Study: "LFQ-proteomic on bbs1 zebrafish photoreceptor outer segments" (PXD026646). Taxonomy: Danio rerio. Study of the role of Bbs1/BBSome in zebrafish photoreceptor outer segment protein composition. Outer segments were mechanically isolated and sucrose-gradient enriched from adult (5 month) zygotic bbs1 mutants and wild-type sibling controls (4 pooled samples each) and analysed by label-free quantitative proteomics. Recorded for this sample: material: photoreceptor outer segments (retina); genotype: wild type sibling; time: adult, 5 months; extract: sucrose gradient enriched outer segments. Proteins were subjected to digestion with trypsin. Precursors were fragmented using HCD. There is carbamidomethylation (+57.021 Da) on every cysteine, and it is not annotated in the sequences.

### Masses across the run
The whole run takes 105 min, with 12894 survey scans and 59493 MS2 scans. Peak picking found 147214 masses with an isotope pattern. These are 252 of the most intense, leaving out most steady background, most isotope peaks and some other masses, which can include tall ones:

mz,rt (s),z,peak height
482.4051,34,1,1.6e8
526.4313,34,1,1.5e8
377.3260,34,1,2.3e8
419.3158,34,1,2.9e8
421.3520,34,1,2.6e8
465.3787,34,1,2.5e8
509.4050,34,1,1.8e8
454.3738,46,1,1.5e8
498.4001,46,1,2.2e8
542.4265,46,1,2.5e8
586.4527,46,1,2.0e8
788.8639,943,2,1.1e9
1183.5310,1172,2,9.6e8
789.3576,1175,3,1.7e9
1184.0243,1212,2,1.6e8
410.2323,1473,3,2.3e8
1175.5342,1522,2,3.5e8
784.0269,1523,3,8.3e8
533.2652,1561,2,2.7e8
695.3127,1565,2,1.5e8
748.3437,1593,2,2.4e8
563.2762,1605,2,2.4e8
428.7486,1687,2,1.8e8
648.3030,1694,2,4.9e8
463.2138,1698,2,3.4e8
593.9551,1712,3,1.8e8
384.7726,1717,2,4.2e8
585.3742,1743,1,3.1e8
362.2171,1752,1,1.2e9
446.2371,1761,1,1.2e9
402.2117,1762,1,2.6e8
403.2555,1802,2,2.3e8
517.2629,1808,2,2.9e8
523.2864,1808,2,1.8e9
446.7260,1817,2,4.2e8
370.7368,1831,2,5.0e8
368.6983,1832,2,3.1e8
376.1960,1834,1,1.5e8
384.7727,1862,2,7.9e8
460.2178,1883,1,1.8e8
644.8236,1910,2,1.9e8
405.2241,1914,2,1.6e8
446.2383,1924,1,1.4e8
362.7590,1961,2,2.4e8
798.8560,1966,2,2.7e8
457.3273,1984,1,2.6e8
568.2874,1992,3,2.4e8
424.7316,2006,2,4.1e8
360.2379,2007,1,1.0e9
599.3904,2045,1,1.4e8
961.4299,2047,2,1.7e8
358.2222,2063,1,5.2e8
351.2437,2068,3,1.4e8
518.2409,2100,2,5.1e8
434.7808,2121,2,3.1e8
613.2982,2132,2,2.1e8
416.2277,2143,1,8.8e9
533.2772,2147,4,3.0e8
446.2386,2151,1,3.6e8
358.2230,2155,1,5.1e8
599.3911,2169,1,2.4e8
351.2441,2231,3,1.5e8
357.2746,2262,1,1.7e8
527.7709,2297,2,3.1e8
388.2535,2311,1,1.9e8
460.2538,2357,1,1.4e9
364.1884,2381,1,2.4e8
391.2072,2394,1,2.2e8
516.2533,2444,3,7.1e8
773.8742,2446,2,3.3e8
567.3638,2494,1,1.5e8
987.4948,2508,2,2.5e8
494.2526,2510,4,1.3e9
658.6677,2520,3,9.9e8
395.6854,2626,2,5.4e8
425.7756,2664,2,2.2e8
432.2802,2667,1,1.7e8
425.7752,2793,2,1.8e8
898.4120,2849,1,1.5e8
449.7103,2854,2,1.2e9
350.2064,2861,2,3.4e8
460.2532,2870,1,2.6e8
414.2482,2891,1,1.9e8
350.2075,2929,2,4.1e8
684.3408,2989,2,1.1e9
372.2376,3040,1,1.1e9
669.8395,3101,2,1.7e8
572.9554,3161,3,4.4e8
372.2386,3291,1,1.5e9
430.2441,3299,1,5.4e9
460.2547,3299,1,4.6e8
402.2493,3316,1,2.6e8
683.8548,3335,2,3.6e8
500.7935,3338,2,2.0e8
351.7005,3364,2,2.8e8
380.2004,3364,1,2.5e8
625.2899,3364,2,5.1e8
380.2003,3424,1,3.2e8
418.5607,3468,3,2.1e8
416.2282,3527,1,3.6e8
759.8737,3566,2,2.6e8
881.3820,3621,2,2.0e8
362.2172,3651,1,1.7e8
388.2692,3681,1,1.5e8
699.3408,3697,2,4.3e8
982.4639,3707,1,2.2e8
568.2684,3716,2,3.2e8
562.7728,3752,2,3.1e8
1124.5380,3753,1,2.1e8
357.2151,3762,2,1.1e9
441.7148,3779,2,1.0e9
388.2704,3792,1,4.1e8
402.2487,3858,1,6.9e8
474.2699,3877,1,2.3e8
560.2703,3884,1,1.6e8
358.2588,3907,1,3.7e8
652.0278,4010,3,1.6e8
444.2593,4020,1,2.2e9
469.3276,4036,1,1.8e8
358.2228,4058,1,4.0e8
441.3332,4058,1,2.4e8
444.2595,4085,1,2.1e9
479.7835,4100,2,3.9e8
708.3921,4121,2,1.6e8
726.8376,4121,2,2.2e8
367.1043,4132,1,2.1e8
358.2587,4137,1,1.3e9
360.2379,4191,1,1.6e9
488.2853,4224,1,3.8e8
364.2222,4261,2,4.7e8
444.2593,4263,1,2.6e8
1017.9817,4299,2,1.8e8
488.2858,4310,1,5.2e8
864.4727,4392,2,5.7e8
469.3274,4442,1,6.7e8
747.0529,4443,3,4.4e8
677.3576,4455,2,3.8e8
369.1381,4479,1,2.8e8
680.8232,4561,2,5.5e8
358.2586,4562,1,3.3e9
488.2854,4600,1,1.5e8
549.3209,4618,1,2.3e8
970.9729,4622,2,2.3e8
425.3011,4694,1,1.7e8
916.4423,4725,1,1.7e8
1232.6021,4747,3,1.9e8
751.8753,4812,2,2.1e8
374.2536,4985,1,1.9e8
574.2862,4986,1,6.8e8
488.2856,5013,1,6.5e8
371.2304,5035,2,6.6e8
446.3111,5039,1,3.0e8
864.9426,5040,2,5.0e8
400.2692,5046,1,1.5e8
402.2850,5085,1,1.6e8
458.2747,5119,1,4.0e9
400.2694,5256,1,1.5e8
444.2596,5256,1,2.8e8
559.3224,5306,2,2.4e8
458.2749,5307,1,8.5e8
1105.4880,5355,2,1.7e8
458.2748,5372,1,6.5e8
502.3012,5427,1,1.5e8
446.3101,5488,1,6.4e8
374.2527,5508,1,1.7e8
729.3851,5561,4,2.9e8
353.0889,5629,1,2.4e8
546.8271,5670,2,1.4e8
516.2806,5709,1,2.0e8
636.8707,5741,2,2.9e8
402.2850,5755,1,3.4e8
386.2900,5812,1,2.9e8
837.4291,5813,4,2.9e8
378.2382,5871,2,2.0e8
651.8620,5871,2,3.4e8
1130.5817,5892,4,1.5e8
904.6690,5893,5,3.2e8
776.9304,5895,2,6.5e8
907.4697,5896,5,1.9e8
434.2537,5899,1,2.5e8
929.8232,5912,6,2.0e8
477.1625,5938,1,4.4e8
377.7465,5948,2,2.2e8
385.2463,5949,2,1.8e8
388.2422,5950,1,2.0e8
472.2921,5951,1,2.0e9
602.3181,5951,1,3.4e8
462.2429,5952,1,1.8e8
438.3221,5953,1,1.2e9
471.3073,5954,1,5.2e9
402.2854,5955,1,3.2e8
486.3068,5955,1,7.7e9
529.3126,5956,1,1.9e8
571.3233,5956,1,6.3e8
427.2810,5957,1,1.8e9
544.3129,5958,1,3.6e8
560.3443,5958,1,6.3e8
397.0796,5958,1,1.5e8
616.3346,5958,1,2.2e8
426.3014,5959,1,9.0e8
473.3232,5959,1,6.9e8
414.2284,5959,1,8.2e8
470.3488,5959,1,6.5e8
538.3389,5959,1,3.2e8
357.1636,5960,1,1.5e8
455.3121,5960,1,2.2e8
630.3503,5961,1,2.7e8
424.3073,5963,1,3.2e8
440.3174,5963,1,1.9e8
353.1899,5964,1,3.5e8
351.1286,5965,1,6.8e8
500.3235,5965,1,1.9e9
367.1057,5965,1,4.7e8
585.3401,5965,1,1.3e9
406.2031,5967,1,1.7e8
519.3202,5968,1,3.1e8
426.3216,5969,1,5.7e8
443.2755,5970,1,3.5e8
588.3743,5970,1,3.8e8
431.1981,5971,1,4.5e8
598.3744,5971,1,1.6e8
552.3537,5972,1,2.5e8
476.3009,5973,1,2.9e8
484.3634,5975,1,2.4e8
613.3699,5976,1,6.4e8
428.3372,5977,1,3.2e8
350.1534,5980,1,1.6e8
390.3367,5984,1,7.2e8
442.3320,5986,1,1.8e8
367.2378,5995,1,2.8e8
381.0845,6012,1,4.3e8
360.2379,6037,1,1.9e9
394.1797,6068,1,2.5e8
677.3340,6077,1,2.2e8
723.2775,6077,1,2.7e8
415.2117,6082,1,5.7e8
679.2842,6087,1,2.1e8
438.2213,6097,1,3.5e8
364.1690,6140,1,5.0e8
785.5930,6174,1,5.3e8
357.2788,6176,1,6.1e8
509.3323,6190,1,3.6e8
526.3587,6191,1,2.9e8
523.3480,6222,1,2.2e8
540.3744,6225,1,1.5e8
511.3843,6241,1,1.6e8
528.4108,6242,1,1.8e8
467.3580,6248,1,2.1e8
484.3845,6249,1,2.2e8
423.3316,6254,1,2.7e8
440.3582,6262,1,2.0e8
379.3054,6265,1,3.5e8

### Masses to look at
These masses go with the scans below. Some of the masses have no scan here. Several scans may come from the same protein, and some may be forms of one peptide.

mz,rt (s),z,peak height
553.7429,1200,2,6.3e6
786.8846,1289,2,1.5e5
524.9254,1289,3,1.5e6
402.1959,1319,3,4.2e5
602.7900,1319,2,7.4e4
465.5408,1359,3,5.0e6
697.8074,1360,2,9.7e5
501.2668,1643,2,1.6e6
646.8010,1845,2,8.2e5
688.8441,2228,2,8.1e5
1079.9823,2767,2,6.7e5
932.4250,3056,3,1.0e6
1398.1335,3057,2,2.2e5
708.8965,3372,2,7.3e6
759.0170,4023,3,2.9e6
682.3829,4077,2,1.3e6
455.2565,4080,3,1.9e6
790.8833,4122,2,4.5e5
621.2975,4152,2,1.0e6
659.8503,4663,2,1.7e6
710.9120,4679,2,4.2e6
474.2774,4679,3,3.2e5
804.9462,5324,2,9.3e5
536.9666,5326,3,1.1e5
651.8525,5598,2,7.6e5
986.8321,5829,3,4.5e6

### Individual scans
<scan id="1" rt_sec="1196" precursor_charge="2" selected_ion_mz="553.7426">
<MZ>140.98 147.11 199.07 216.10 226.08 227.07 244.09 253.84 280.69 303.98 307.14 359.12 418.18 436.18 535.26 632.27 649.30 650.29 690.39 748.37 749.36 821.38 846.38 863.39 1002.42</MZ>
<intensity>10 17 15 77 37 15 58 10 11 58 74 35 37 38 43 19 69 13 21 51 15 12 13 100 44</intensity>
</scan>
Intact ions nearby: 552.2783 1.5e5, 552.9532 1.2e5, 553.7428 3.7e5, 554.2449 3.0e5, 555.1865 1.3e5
Candidates:
  NEDVNVECK	secure
Source protein: Sodium/potassium-transporting ATPase subunit beta (atp1b2b, Q90Z34)
Marked peaks: 147.11 y1; 216.10 a2; 226.08 b2-H2O; 227.07 b2-NH3; 244.09 b2; 307.14 y2; 359.12 b3; 418.18 y3-H2O; 436.18 y3; 535.26 y4; 632.27 y5-NH3; 649.30 y5; 748.37 y6; 863.39 y7

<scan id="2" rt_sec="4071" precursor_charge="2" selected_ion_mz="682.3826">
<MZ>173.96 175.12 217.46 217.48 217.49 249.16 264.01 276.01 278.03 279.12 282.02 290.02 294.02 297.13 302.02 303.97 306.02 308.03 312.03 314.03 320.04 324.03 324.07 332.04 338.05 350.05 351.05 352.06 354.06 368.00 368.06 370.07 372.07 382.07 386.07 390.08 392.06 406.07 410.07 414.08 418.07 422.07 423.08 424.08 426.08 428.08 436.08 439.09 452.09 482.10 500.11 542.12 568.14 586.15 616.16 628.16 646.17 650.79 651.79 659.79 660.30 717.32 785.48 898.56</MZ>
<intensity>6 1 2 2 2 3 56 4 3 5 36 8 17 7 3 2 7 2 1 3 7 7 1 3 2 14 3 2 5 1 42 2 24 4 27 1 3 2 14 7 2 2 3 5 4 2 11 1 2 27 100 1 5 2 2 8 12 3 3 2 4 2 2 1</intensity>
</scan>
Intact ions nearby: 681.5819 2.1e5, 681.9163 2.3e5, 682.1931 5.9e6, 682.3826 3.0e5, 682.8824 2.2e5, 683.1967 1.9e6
Candidates:
  VDNHLLSPDILK	uncertain
Source protein: Potassium voltage-gated channel subfamily B member 2 (kcnb2a, A0A8M2BAM8), if the peptide is right
Marked peaks: 785.48 y7; 898.56 y8

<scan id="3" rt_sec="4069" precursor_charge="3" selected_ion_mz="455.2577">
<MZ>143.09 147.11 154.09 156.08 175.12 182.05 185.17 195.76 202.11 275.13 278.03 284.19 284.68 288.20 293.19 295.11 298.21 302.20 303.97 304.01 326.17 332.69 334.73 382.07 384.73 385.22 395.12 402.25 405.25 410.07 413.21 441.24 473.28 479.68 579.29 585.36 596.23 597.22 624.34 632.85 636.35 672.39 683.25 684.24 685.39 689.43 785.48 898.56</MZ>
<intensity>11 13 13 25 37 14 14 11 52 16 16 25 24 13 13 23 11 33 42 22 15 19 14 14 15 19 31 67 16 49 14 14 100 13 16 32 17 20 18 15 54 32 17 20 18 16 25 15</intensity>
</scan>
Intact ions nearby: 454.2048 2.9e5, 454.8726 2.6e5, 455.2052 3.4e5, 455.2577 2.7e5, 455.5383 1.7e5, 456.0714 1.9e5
Candidates:
  VDNHLLSPDILK	secure
Source protein: Potassium voltage-gated channel subfamily B member 2 (kcnb2a, A0A8M2BAM8)
Marked peaks: 147.11 y1; 293.19 y5^2+; 579.29 b5; 585.36 y5; 624.34 y11-NH3^2+; 632.85 y11^2+; 672.39 y6; 785.48 y7; 898.56 y8

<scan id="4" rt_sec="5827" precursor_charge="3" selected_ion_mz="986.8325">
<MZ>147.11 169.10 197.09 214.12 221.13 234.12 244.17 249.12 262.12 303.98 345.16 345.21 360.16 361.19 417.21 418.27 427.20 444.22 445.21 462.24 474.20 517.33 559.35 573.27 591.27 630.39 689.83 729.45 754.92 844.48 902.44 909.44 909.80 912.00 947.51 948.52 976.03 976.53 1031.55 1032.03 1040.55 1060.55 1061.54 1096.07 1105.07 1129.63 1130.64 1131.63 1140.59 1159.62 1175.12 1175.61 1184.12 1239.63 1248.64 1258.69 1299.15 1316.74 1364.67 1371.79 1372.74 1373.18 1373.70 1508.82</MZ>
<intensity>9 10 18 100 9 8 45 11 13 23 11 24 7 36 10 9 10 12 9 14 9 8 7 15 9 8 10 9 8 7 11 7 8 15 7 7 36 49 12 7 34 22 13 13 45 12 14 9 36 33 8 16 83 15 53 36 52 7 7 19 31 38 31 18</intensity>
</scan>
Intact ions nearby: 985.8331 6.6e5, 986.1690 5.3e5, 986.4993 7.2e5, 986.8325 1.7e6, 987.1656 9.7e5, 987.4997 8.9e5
Candidates:
  VNFTESAEEGASNLHLVVTDDVATLTPK via the M+1 peak	secure
Source protein: Potassium voltage-gated channel subfamily B member 2 (kcnb2a, A0A8M2BAM8)
Marked peaks: 147.11 y1; 197.09 b2-NH3; 214.12 b2; 221.13 internal FT-CO; 234.12 internal NF-CO; 244.17 y2; 249.12 internal FT; 262.12 internal NF; 345.21 y3; 361.19 b3; 444.22 b4-H2O; 445.21 b4-NH3; 462.24 b4; 559.35 y5; 573.27 b5-H2O; 591.27 b5; 630.39 y6; 729.45 y7; 754.92 y14^2+; 844.48 y8; 912.00 y17^2+; 947.51 y18^2+; 976.03 y19^2+; 976.53 y19^2+ 13C; 1031.55 y20-H2O^2+; 1032.03 y20-NH3^2+; 1040.55 y20^2+; 1060.55 y10; 1096.07 y21-H2O^2+; 1105.07 y21^2+; 1140.59 y22^2+; 1159.62 y11; 1175.12 y23-H2O^2+; 1175.61 y23-NH3^2+; 1184.12 y23^2+; 1239.63 y24-H2O^2+; 1248.64 y24^2+; 1258.69 y12; 1299.15 y25^2+; 1371.79 y13; 1508.82 y14

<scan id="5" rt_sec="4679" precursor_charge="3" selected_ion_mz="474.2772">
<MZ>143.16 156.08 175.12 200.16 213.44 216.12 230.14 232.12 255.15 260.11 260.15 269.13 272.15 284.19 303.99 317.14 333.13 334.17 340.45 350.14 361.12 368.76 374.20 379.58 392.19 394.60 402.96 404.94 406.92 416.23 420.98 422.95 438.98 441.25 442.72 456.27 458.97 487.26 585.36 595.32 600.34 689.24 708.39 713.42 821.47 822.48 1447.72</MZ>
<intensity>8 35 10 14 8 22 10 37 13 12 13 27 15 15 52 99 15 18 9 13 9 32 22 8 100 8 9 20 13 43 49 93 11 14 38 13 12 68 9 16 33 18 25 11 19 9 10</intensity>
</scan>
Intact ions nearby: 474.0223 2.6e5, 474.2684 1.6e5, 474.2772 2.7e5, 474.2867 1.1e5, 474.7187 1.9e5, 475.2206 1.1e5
Candidates:
  VPVSDPLLLAGSPR	probable
Source protein: Potassium voltage-gated channel subfamily B member 2 (kcnb2a, A0A8M2BAM8)
Marked peaks: 175.12 y1; 255.15 y2-NH3; 416.23 y4; 487.26 y5; 595.32 b6; 600.34 y6; 708.39 b7; 713.42 y7; 821.47 b8

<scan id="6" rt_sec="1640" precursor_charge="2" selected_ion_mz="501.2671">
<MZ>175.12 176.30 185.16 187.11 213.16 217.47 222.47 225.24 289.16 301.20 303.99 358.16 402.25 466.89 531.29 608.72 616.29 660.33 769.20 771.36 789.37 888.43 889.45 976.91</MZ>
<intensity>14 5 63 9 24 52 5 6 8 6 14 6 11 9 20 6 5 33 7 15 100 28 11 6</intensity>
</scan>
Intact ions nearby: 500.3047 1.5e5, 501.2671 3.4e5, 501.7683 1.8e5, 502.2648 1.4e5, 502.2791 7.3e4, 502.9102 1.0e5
Candidates:
  LLDEEINR	secure
Source protein: Protein quaking-A (qkia, Q6P0D0)
Marked peaks: 175.12 y1; 289.16 y2; 358.16 internal LDE; 402.25 y3; 531.29 y4; 660.33 y5; 888.43 y7

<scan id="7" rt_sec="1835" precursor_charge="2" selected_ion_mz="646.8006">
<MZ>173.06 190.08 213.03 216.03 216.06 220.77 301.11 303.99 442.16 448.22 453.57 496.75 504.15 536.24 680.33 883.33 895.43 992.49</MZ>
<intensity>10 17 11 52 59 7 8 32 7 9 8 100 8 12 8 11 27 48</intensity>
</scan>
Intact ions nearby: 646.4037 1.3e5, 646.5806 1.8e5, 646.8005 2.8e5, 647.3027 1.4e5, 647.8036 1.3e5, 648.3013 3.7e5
Candidates:
  DGQPPYVTCGAK	probable
Source protein: Sodium/potassium-transporting ATPase subunit beta (atp1b2b, Q90Z34)
Marked peaks: 173.06 b2; 301.11 b3; 448.22 y8^2+; 496.75 y9^2+; 536.24 y5; 895.43 y8; 992.49 y9

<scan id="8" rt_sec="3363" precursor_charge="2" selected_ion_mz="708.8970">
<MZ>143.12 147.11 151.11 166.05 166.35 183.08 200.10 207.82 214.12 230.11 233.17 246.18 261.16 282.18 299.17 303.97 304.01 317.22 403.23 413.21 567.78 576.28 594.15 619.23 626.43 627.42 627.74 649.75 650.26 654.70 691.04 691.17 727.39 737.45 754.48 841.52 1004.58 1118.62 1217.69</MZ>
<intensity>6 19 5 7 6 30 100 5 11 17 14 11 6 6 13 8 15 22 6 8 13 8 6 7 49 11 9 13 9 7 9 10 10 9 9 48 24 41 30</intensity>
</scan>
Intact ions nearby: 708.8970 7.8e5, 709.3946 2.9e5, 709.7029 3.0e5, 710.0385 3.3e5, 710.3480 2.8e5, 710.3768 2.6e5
Candidates:
  AQVNYSQPLVAVK	secure
Source protein: Sodium/potassium-transporting ATPase subunit beta (atp1b2b, Q90Z34)
Marked peaks: 147.11 y1; 183.08 b2-NH3; 200.10 b2; 214.12 internal VN; 246.18 y2; 299.17 b3; 317.22 y3; 413.21 b4; 576.28 b5; 626.43 y6; 737.45 y7-NH3; 754.48 y7; 841.52 y8; 1004.58 y9; 1118.62 y10; 1217.69 y11

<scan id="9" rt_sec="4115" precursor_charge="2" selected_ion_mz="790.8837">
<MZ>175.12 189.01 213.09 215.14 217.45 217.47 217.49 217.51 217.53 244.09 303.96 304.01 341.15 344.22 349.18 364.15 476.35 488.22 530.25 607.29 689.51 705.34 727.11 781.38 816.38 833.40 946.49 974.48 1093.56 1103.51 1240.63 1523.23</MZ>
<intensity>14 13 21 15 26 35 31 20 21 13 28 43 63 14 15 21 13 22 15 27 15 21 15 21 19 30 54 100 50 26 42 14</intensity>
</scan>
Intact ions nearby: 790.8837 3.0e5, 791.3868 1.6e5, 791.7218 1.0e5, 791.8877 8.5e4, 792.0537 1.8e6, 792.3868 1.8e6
Candidates:
  PDQFFIQEDSGGLK	probable
Source protein: Sodium/potassium-transporting ATPase subunit beta (atp1b2b, Q90Z34)
Marked peaks: 213.09 b2; 341.15 b3; 488.22 b4; 705.34 y7; 816.38 y8-NH3; 833.40 y8; 946.49 y9; 1093.56 y10; 1240.63 y11

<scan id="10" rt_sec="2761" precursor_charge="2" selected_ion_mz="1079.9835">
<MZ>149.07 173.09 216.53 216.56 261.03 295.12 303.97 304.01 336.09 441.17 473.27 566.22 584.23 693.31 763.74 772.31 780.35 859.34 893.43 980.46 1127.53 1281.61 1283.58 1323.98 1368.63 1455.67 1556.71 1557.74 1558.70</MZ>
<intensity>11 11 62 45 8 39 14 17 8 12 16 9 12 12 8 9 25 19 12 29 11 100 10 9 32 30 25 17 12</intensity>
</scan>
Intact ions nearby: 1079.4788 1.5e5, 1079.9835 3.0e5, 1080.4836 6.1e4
Candidates:
  ATEGDGATSSPGFSLSSSESQR via the M+1 peak	probable
Source protein: Potassium voltage-gated channel subfamily B member 2 (kcnb2a, A0A8M2BAM8)
Marked peaks: 173.09 b2; 584.23 b7-H2O; 693.31 y6; 772.31 b9-H2O; 780.35 y7; 859.34 b10-H2O; 893.43 y8; 980.46 y9; 1127.53 y10; 1281.61 y12; 1368.63 y13; 1455.67 y14; 1556.71 y15

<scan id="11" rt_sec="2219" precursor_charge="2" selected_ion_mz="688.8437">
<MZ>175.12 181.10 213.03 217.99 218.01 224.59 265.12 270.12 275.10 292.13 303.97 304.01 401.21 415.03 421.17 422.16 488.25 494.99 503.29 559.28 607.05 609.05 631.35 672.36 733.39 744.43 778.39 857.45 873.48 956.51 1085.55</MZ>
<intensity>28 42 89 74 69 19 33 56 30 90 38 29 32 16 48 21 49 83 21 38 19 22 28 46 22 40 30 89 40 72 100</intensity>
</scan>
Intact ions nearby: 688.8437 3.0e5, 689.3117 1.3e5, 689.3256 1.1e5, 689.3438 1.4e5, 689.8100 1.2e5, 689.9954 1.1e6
Candidates:
  YQEVGQLASPER	secure
Source protein: Potassium voltage-gated channel subfamily B member 2 (kcnb2a, A0A8M2BAM8)
Marked peaks: 175.12 y1; 275.10 b2-NH3; 292.13 b2; 401.21 y3; 421.17 b3; 488.25 y4; 559.28 y5; 672.36 y6; 857.45 y8; 956.51 y9; 1085.55 y10

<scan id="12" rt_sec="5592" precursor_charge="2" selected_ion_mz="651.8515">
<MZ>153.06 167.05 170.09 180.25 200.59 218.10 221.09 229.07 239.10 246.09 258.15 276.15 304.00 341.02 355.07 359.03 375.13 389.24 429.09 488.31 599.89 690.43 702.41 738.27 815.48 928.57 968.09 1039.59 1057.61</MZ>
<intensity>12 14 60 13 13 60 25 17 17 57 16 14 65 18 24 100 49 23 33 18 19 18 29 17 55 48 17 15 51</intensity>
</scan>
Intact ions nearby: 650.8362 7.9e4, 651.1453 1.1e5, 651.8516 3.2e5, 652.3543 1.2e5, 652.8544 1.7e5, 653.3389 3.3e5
Candidates:
  NMELLDVVIEK	secure
Source protein: Potassium voltage-gated channel subfamily B member 2 (kcnb2a, A0A8M2BAM8)
Marked peaks: 218.10 a2; 229.07 b2-NH3; 246.09 b2; 258.15 y2-H2O; 276.15 y2; 375.13 b3; 389.24 y3; 488.31 y4; 702.41 y6; 815.48 y7; 928.57 y8; 1057.61 y9

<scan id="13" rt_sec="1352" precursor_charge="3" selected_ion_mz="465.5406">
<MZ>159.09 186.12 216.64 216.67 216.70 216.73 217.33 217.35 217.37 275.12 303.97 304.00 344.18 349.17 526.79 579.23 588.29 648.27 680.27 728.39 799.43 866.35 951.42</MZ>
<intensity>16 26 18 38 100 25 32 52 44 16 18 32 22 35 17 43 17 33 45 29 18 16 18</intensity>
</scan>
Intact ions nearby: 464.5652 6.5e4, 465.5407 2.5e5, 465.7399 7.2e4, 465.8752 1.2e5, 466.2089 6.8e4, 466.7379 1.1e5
Candidates:
  VGKDEWTDDSDK	probable
Source protein: Sodium/potassium-transporting ATPase subunit beta (atp1b2b, Q90Z34)
Marked peaks: 159.09 Imm-W; 349.17 y3; 579.23 y5; 648.27 y11^2+; 680.27 y6; 866.35 y7

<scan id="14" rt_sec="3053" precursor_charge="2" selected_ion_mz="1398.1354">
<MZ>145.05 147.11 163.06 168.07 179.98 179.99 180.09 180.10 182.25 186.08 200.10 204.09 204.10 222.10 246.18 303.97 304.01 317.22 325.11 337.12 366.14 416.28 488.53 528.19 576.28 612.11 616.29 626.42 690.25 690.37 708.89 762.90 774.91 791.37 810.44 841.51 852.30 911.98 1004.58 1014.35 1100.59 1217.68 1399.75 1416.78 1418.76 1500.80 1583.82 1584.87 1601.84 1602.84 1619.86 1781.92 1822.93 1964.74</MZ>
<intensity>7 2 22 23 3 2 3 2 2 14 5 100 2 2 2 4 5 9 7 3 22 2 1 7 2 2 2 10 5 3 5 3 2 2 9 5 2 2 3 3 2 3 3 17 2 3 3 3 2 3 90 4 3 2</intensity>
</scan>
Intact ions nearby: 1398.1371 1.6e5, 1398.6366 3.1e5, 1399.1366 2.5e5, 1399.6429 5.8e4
Candidates:
  AQVN[Glycan:HexNAc2Hex6]YSQPLVAVK	probable
Source protein: Sodium/potassium-transporting ATPase subunit beta (atp1b2b, Q90Z34)
Marked peaks: 147.11 y1; 168.07 HexNAc-2H2O; 186.08 HexNAc-H2O; 200.10 b2; 204.09 HexNAc; 246.18 y2; 317.22 y3; 366.14 HexHexNAc; 416.28 y4; 528.19 Hex2HexNAc; 576.28 b5; 626.42 y6; 708.89 Y0^2+; 791.37 b7; 810.44 Y1^2+; 841.51 y8; 911.98 Y2^2+; 1004.58 y9; 1100.59 b10; 1217.68 y11; 1416.78 Y0; 1619.86 Y1; 1822.93 Y2

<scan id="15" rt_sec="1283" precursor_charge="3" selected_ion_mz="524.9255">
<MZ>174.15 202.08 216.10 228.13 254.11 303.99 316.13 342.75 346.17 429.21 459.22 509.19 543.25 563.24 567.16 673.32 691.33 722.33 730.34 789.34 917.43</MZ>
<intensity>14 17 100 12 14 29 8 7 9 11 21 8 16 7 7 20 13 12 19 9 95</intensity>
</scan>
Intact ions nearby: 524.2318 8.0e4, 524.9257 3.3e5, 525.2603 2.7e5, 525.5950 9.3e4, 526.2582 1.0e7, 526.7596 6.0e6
Candidates:
  INSNNIPEGSERDK	probable
Source protein: Sodium/potassium-transporting ATPase subunit beta (atp1b2b, Q90Z34)
Marked peaks: 202.08 internal NS; 228.13 b2; 316.13 internal NSN; 346.17 y6^2+; 429.21 b4; 459.22 y8^2+; 543.25 b5; 673.32 y12^2+; 691.33 y6; 730.34 y13^2+; 917.43 y8

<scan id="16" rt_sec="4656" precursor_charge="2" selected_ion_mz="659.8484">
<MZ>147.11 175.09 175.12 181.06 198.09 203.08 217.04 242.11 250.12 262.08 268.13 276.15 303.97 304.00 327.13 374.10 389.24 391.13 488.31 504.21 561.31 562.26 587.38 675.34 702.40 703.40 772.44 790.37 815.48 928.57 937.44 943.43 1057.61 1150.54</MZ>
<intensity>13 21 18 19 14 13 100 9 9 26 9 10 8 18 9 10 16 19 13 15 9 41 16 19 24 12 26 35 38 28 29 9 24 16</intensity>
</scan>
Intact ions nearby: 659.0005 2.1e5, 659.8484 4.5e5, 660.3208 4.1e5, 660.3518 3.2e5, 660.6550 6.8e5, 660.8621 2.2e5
Against scan 12, the neutral mass is about 15.99 Da heavier. The peaks in common include scan 12's y2, y3, y4, y6, y7, y8 and y9. Moved by the same mass: that scan's b2 to 262.08, b3 to 391.13.
Candidates:
  NM[Oxidation]ELLDVVIEK	secure
Source protein: Potassium voltage-gated channel subfamily B member 2 (kcnb2a, A0A8M2BAM8)
Marked peaks: 147.11 y1; 198.09 b2-CH4SO; 262.08 b2; 276.15 y2; 327.13 b3-CH4SO; 374.10 b3-NH3; 389.24 y3; 391.13 b3; 488.31 y4; 504.21 b4; 587.38 y5; 702.40 y6; 815.48 y7; 928.57 y8; 1057.61 y9
Likely also present: GTGGVDTAAVGGVFDISNADR/3 at m/z 660.32, with 175.12 y1; 562.26 y5; 675.34 y6; 790.37 y7; 937.44 y8; 1150.54 y11

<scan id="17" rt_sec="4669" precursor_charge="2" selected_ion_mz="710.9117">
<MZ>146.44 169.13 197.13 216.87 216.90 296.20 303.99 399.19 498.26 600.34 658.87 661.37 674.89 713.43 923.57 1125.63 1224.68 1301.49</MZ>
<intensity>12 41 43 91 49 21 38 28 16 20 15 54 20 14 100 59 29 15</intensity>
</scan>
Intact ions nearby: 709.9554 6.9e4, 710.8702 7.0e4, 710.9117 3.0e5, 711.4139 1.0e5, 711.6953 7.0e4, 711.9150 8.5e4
Candidates:
  VPVSDPLLLAGSPR	probable
Source protein: Potassium voltage-gated channel subfamily B member 2 (kcnb2a, A0A8M2BAM8)
Marked peaks: 169.13 a2; 197.13 b2; 296.20 b3; 399.19 internal PVSD; 498.26 b5; 600.34 y6; 661.37 y13^2+; 713.43 y7; 923.57 y9; 1125.63 y11; 1224.68 y12

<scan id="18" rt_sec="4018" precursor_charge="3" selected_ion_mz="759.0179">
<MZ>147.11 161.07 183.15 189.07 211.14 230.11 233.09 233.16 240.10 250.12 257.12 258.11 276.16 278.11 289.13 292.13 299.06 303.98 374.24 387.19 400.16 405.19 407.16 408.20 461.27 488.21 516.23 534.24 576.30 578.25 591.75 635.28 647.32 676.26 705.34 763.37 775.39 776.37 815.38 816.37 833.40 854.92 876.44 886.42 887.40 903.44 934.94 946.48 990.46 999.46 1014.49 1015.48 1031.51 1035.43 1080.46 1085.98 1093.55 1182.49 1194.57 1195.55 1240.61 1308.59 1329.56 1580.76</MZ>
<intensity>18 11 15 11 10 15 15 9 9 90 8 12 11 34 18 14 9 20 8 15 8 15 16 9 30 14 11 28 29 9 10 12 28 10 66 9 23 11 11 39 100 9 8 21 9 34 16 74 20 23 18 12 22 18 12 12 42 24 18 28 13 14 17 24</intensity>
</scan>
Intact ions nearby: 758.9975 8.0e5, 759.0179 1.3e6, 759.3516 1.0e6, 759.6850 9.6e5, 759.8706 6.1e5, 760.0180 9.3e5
Against scan 9, this peptide measures about 694.28 Da heavier. Shared peaks include that scan's y7, y8, y9, y10 and y11. Shifted by that mass: scan 9's b4 to 1182.49 (b9 here).
Candidates:
  NYECKPDQFFIQEDSGGLK	secure
Source protein: Sodium/potassium-transporting ATPase subunit beta (atp1b2b, Q90Z34)
Marked peaks: 147.11 y1; 230.11 internal QE-CO; 240.10 internal QE-H2O; 250.12 a2; 258.11 internal QE; 278.11 b2; 289.13 internal CK; 374.24 y4; 407.16 b3; 408.20 y8-H2O^2+; 461.27 y5; 576.30 y6; 591.75 b9^2+; 705.34 y7; 815.38 y8-H2O; 816.37 y8-NH3; 833.40 y8; 854.92 y15^2+; 934.94 y16^2+; 946.48 y9; 990.46 y17-H2O^2+; 999.46 y17^2+; 1093.55 y10; 1182.49 b9; 1240.61 y11; 1329.56 b10; 1580.76 y14
Likely also present: GMTQEEFEQYQQQLEEEK/3 at m/z 758.67, with 189.07 b2; 276.16 y2; 534.24 y4; 647.32 y5; 676.26 b6; 775.39 y6; 903.44 y7; 1031.51 y8

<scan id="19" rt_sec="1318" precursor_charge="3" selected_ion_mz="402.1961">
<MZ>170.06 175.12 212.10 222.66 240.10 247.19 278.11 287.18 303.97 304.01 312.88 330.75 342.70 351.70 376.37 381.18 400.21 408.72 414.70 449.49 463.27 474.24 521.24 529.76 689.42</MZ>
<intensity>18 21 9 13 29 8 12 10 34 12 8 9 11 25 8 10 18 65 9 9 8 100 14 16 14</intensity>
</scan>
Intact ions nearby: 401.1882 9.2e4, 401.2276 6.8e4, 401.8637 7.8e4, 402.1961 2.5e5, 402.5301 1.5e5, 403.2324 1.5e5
Candidates:
  EQMNEELRR	secure
Source protein: Potassium voltage-gated channel subfamily B member 2 (kcnb2a, A0A8M2BAM8)
Marked peaks: 175.12 y1; 222.66 y3^2+; 240.10 b2-H2O; 287.18 y4^2+; 342.70 y5-H2O^2+; 351.70 y5^2+; 400.21 y6-NH3^2+; 408.72 y6^2+; 474.24 y7^2+; 529.76 y8-NH3^2+

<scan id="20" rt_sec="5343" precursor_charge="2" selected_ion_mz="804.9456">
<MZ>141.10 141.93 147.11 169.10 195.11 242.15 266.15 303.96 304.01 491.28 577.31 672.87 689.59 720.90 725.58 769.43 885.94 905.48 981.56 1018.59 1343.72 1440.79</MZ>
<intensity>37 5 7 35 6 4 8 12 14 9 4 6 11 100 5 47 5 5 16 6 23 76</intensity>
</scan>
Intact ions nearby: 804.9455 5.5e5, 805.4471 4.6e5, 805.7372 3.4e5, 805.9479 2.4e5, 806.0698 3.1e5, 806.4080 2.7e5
Candidates:
  APPPLDLSQITSLEK	secure
Source protein: Potassium voltage-gated channel subfamily B member 2 (kcnb2a, A0A8M2BAM8)
Marked peaks: 141.10 a2; 147.11 y1; 169.10 b2; 195.11 internal PP; 242.15 internal QI; 266.15 b3; 577.31 y5; 720.90 y13^2+; 769.43 y14^2+; 905.48 y8; 1018.59 y9; 1343.72 y12; 1440.79 y13

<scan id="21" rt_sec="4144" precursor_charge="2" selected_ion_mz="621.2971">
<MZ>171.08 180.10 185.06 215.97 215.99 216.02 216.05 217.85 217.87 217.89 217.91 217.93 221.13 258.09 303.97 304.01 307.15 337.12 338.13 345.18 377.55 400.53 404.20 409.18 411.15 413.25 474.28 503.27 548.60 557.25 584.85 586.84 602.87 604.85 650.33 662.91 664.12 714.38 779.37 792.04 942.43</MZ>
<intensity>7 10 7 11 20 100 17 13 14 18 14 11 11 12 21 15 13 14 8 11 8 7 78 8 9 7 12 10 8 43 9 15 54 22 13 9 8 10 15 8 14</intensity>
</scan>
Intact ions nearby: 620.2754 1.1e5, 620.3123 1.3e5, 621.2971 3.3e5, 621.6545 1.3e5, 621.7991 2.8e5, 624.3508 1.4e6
Candidates:
  EGLYEFVPCK	secure
Source protein: Potassium voltage-gated channel subfamily B member 2 (kcnb2a, A0A8M2BAM8)
Marked peaks: 404.20 y3; 503.27 y4; 650.33 y5; 779.37 y6; 942.43 y7

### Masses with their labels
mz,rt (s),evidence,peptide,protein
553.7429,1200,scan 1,NEDVNVECK,atp1b2b
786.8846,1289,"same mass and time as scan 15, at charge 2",INSNNIPEGSERDK,atp1b2b
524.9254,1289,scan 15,INSNNIPEGSERDK,atp1b2b
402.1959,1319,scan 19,EQMNEELRR,kcnb2a
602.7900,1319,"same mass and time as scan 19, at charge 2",EQMNEELRR,kcnb2a
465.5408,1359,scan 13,VGKDEWTDDSDK,atp1b2b
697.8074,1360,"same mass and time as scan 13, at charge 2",VGKDEWTDDSDK,atp1b2b
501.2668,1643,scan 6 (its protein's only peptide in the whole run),LLDEEINR,qkia (rests on one peptide)
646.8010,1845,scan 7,DGQPPYVTCGAK,atp1b2b
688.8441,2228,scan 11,YQEVGQLASPER,kcnb2a
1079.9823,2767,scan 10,ATEGDGATSSPGFSLSSSESQR via the M+1 peak,kcnb2a
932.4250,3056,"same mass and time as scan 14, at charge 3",AQVN[Glycan:HexNAc2Hex6]YSQPLVAVK,atp1b2b
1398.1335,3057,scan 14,AQVN[Glycan:HexNAc2Hex6]YSQPLVAVK,atp1b2b
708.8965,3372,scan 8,AQVNYSQPLVAVK,atp1b2b
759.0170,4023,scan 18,NYECKPDQFFIQEDSGGLK,atp1b2b
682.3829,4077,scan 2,VDNHLLSPDILK (uncertain),"kcnb2a, if the peptide is right"
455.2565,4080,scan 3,VDNHLLSPDILK,kcnb2a
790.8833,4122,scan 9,PDQFFIQEDSGGLK,atp1b2b
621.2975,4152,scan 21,EGLYEFVPCK,kcnb2a
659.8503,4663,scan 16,NM[Oxidation]ELLDVVIEK,kcnb2a
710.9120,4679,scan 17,VPVSDPLLLAGSPR,kcnb2a
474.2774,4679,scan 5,VPVSDPLLLAGSPR,kcnb2a
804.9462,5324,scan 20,APPPLDLSQITSLEK,kcnb2a
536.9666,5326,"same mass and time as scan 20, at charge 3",APPPLDLSQITSLEK,kcnb2a
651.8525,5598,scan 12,NMELLDVVIEK,kcnb2a
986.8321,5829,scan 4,VNFTESAEEGASNLHLVVTDDVATLTPK via the M+1 peak,kcnb2a

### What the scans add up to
- Scans 1, 7, 8, 9, 13, 14, 15 and 18: 7 peptides of Sodium/potassium-transporting ATPase subunit beta (atp1b2b, Q90Z34). These scans cover residues 118-136, 185-196, 200-211, 236-248 and 255-277 of its 292 residues.
- Scans 3, 4, 5, 10, 11, 12, 16, 17, 19, 20 and 21: 9 peptides of Potassium voltage-gated channel subfamily B member 2 (kcnb2a, A0A8M2BAM8). These scans cover residues 145-153, 460-470, 504-515, 618-632, 642-651, 690-731, 736-757 and 798-809 of its 824 residues. Scan 2 may belong here too.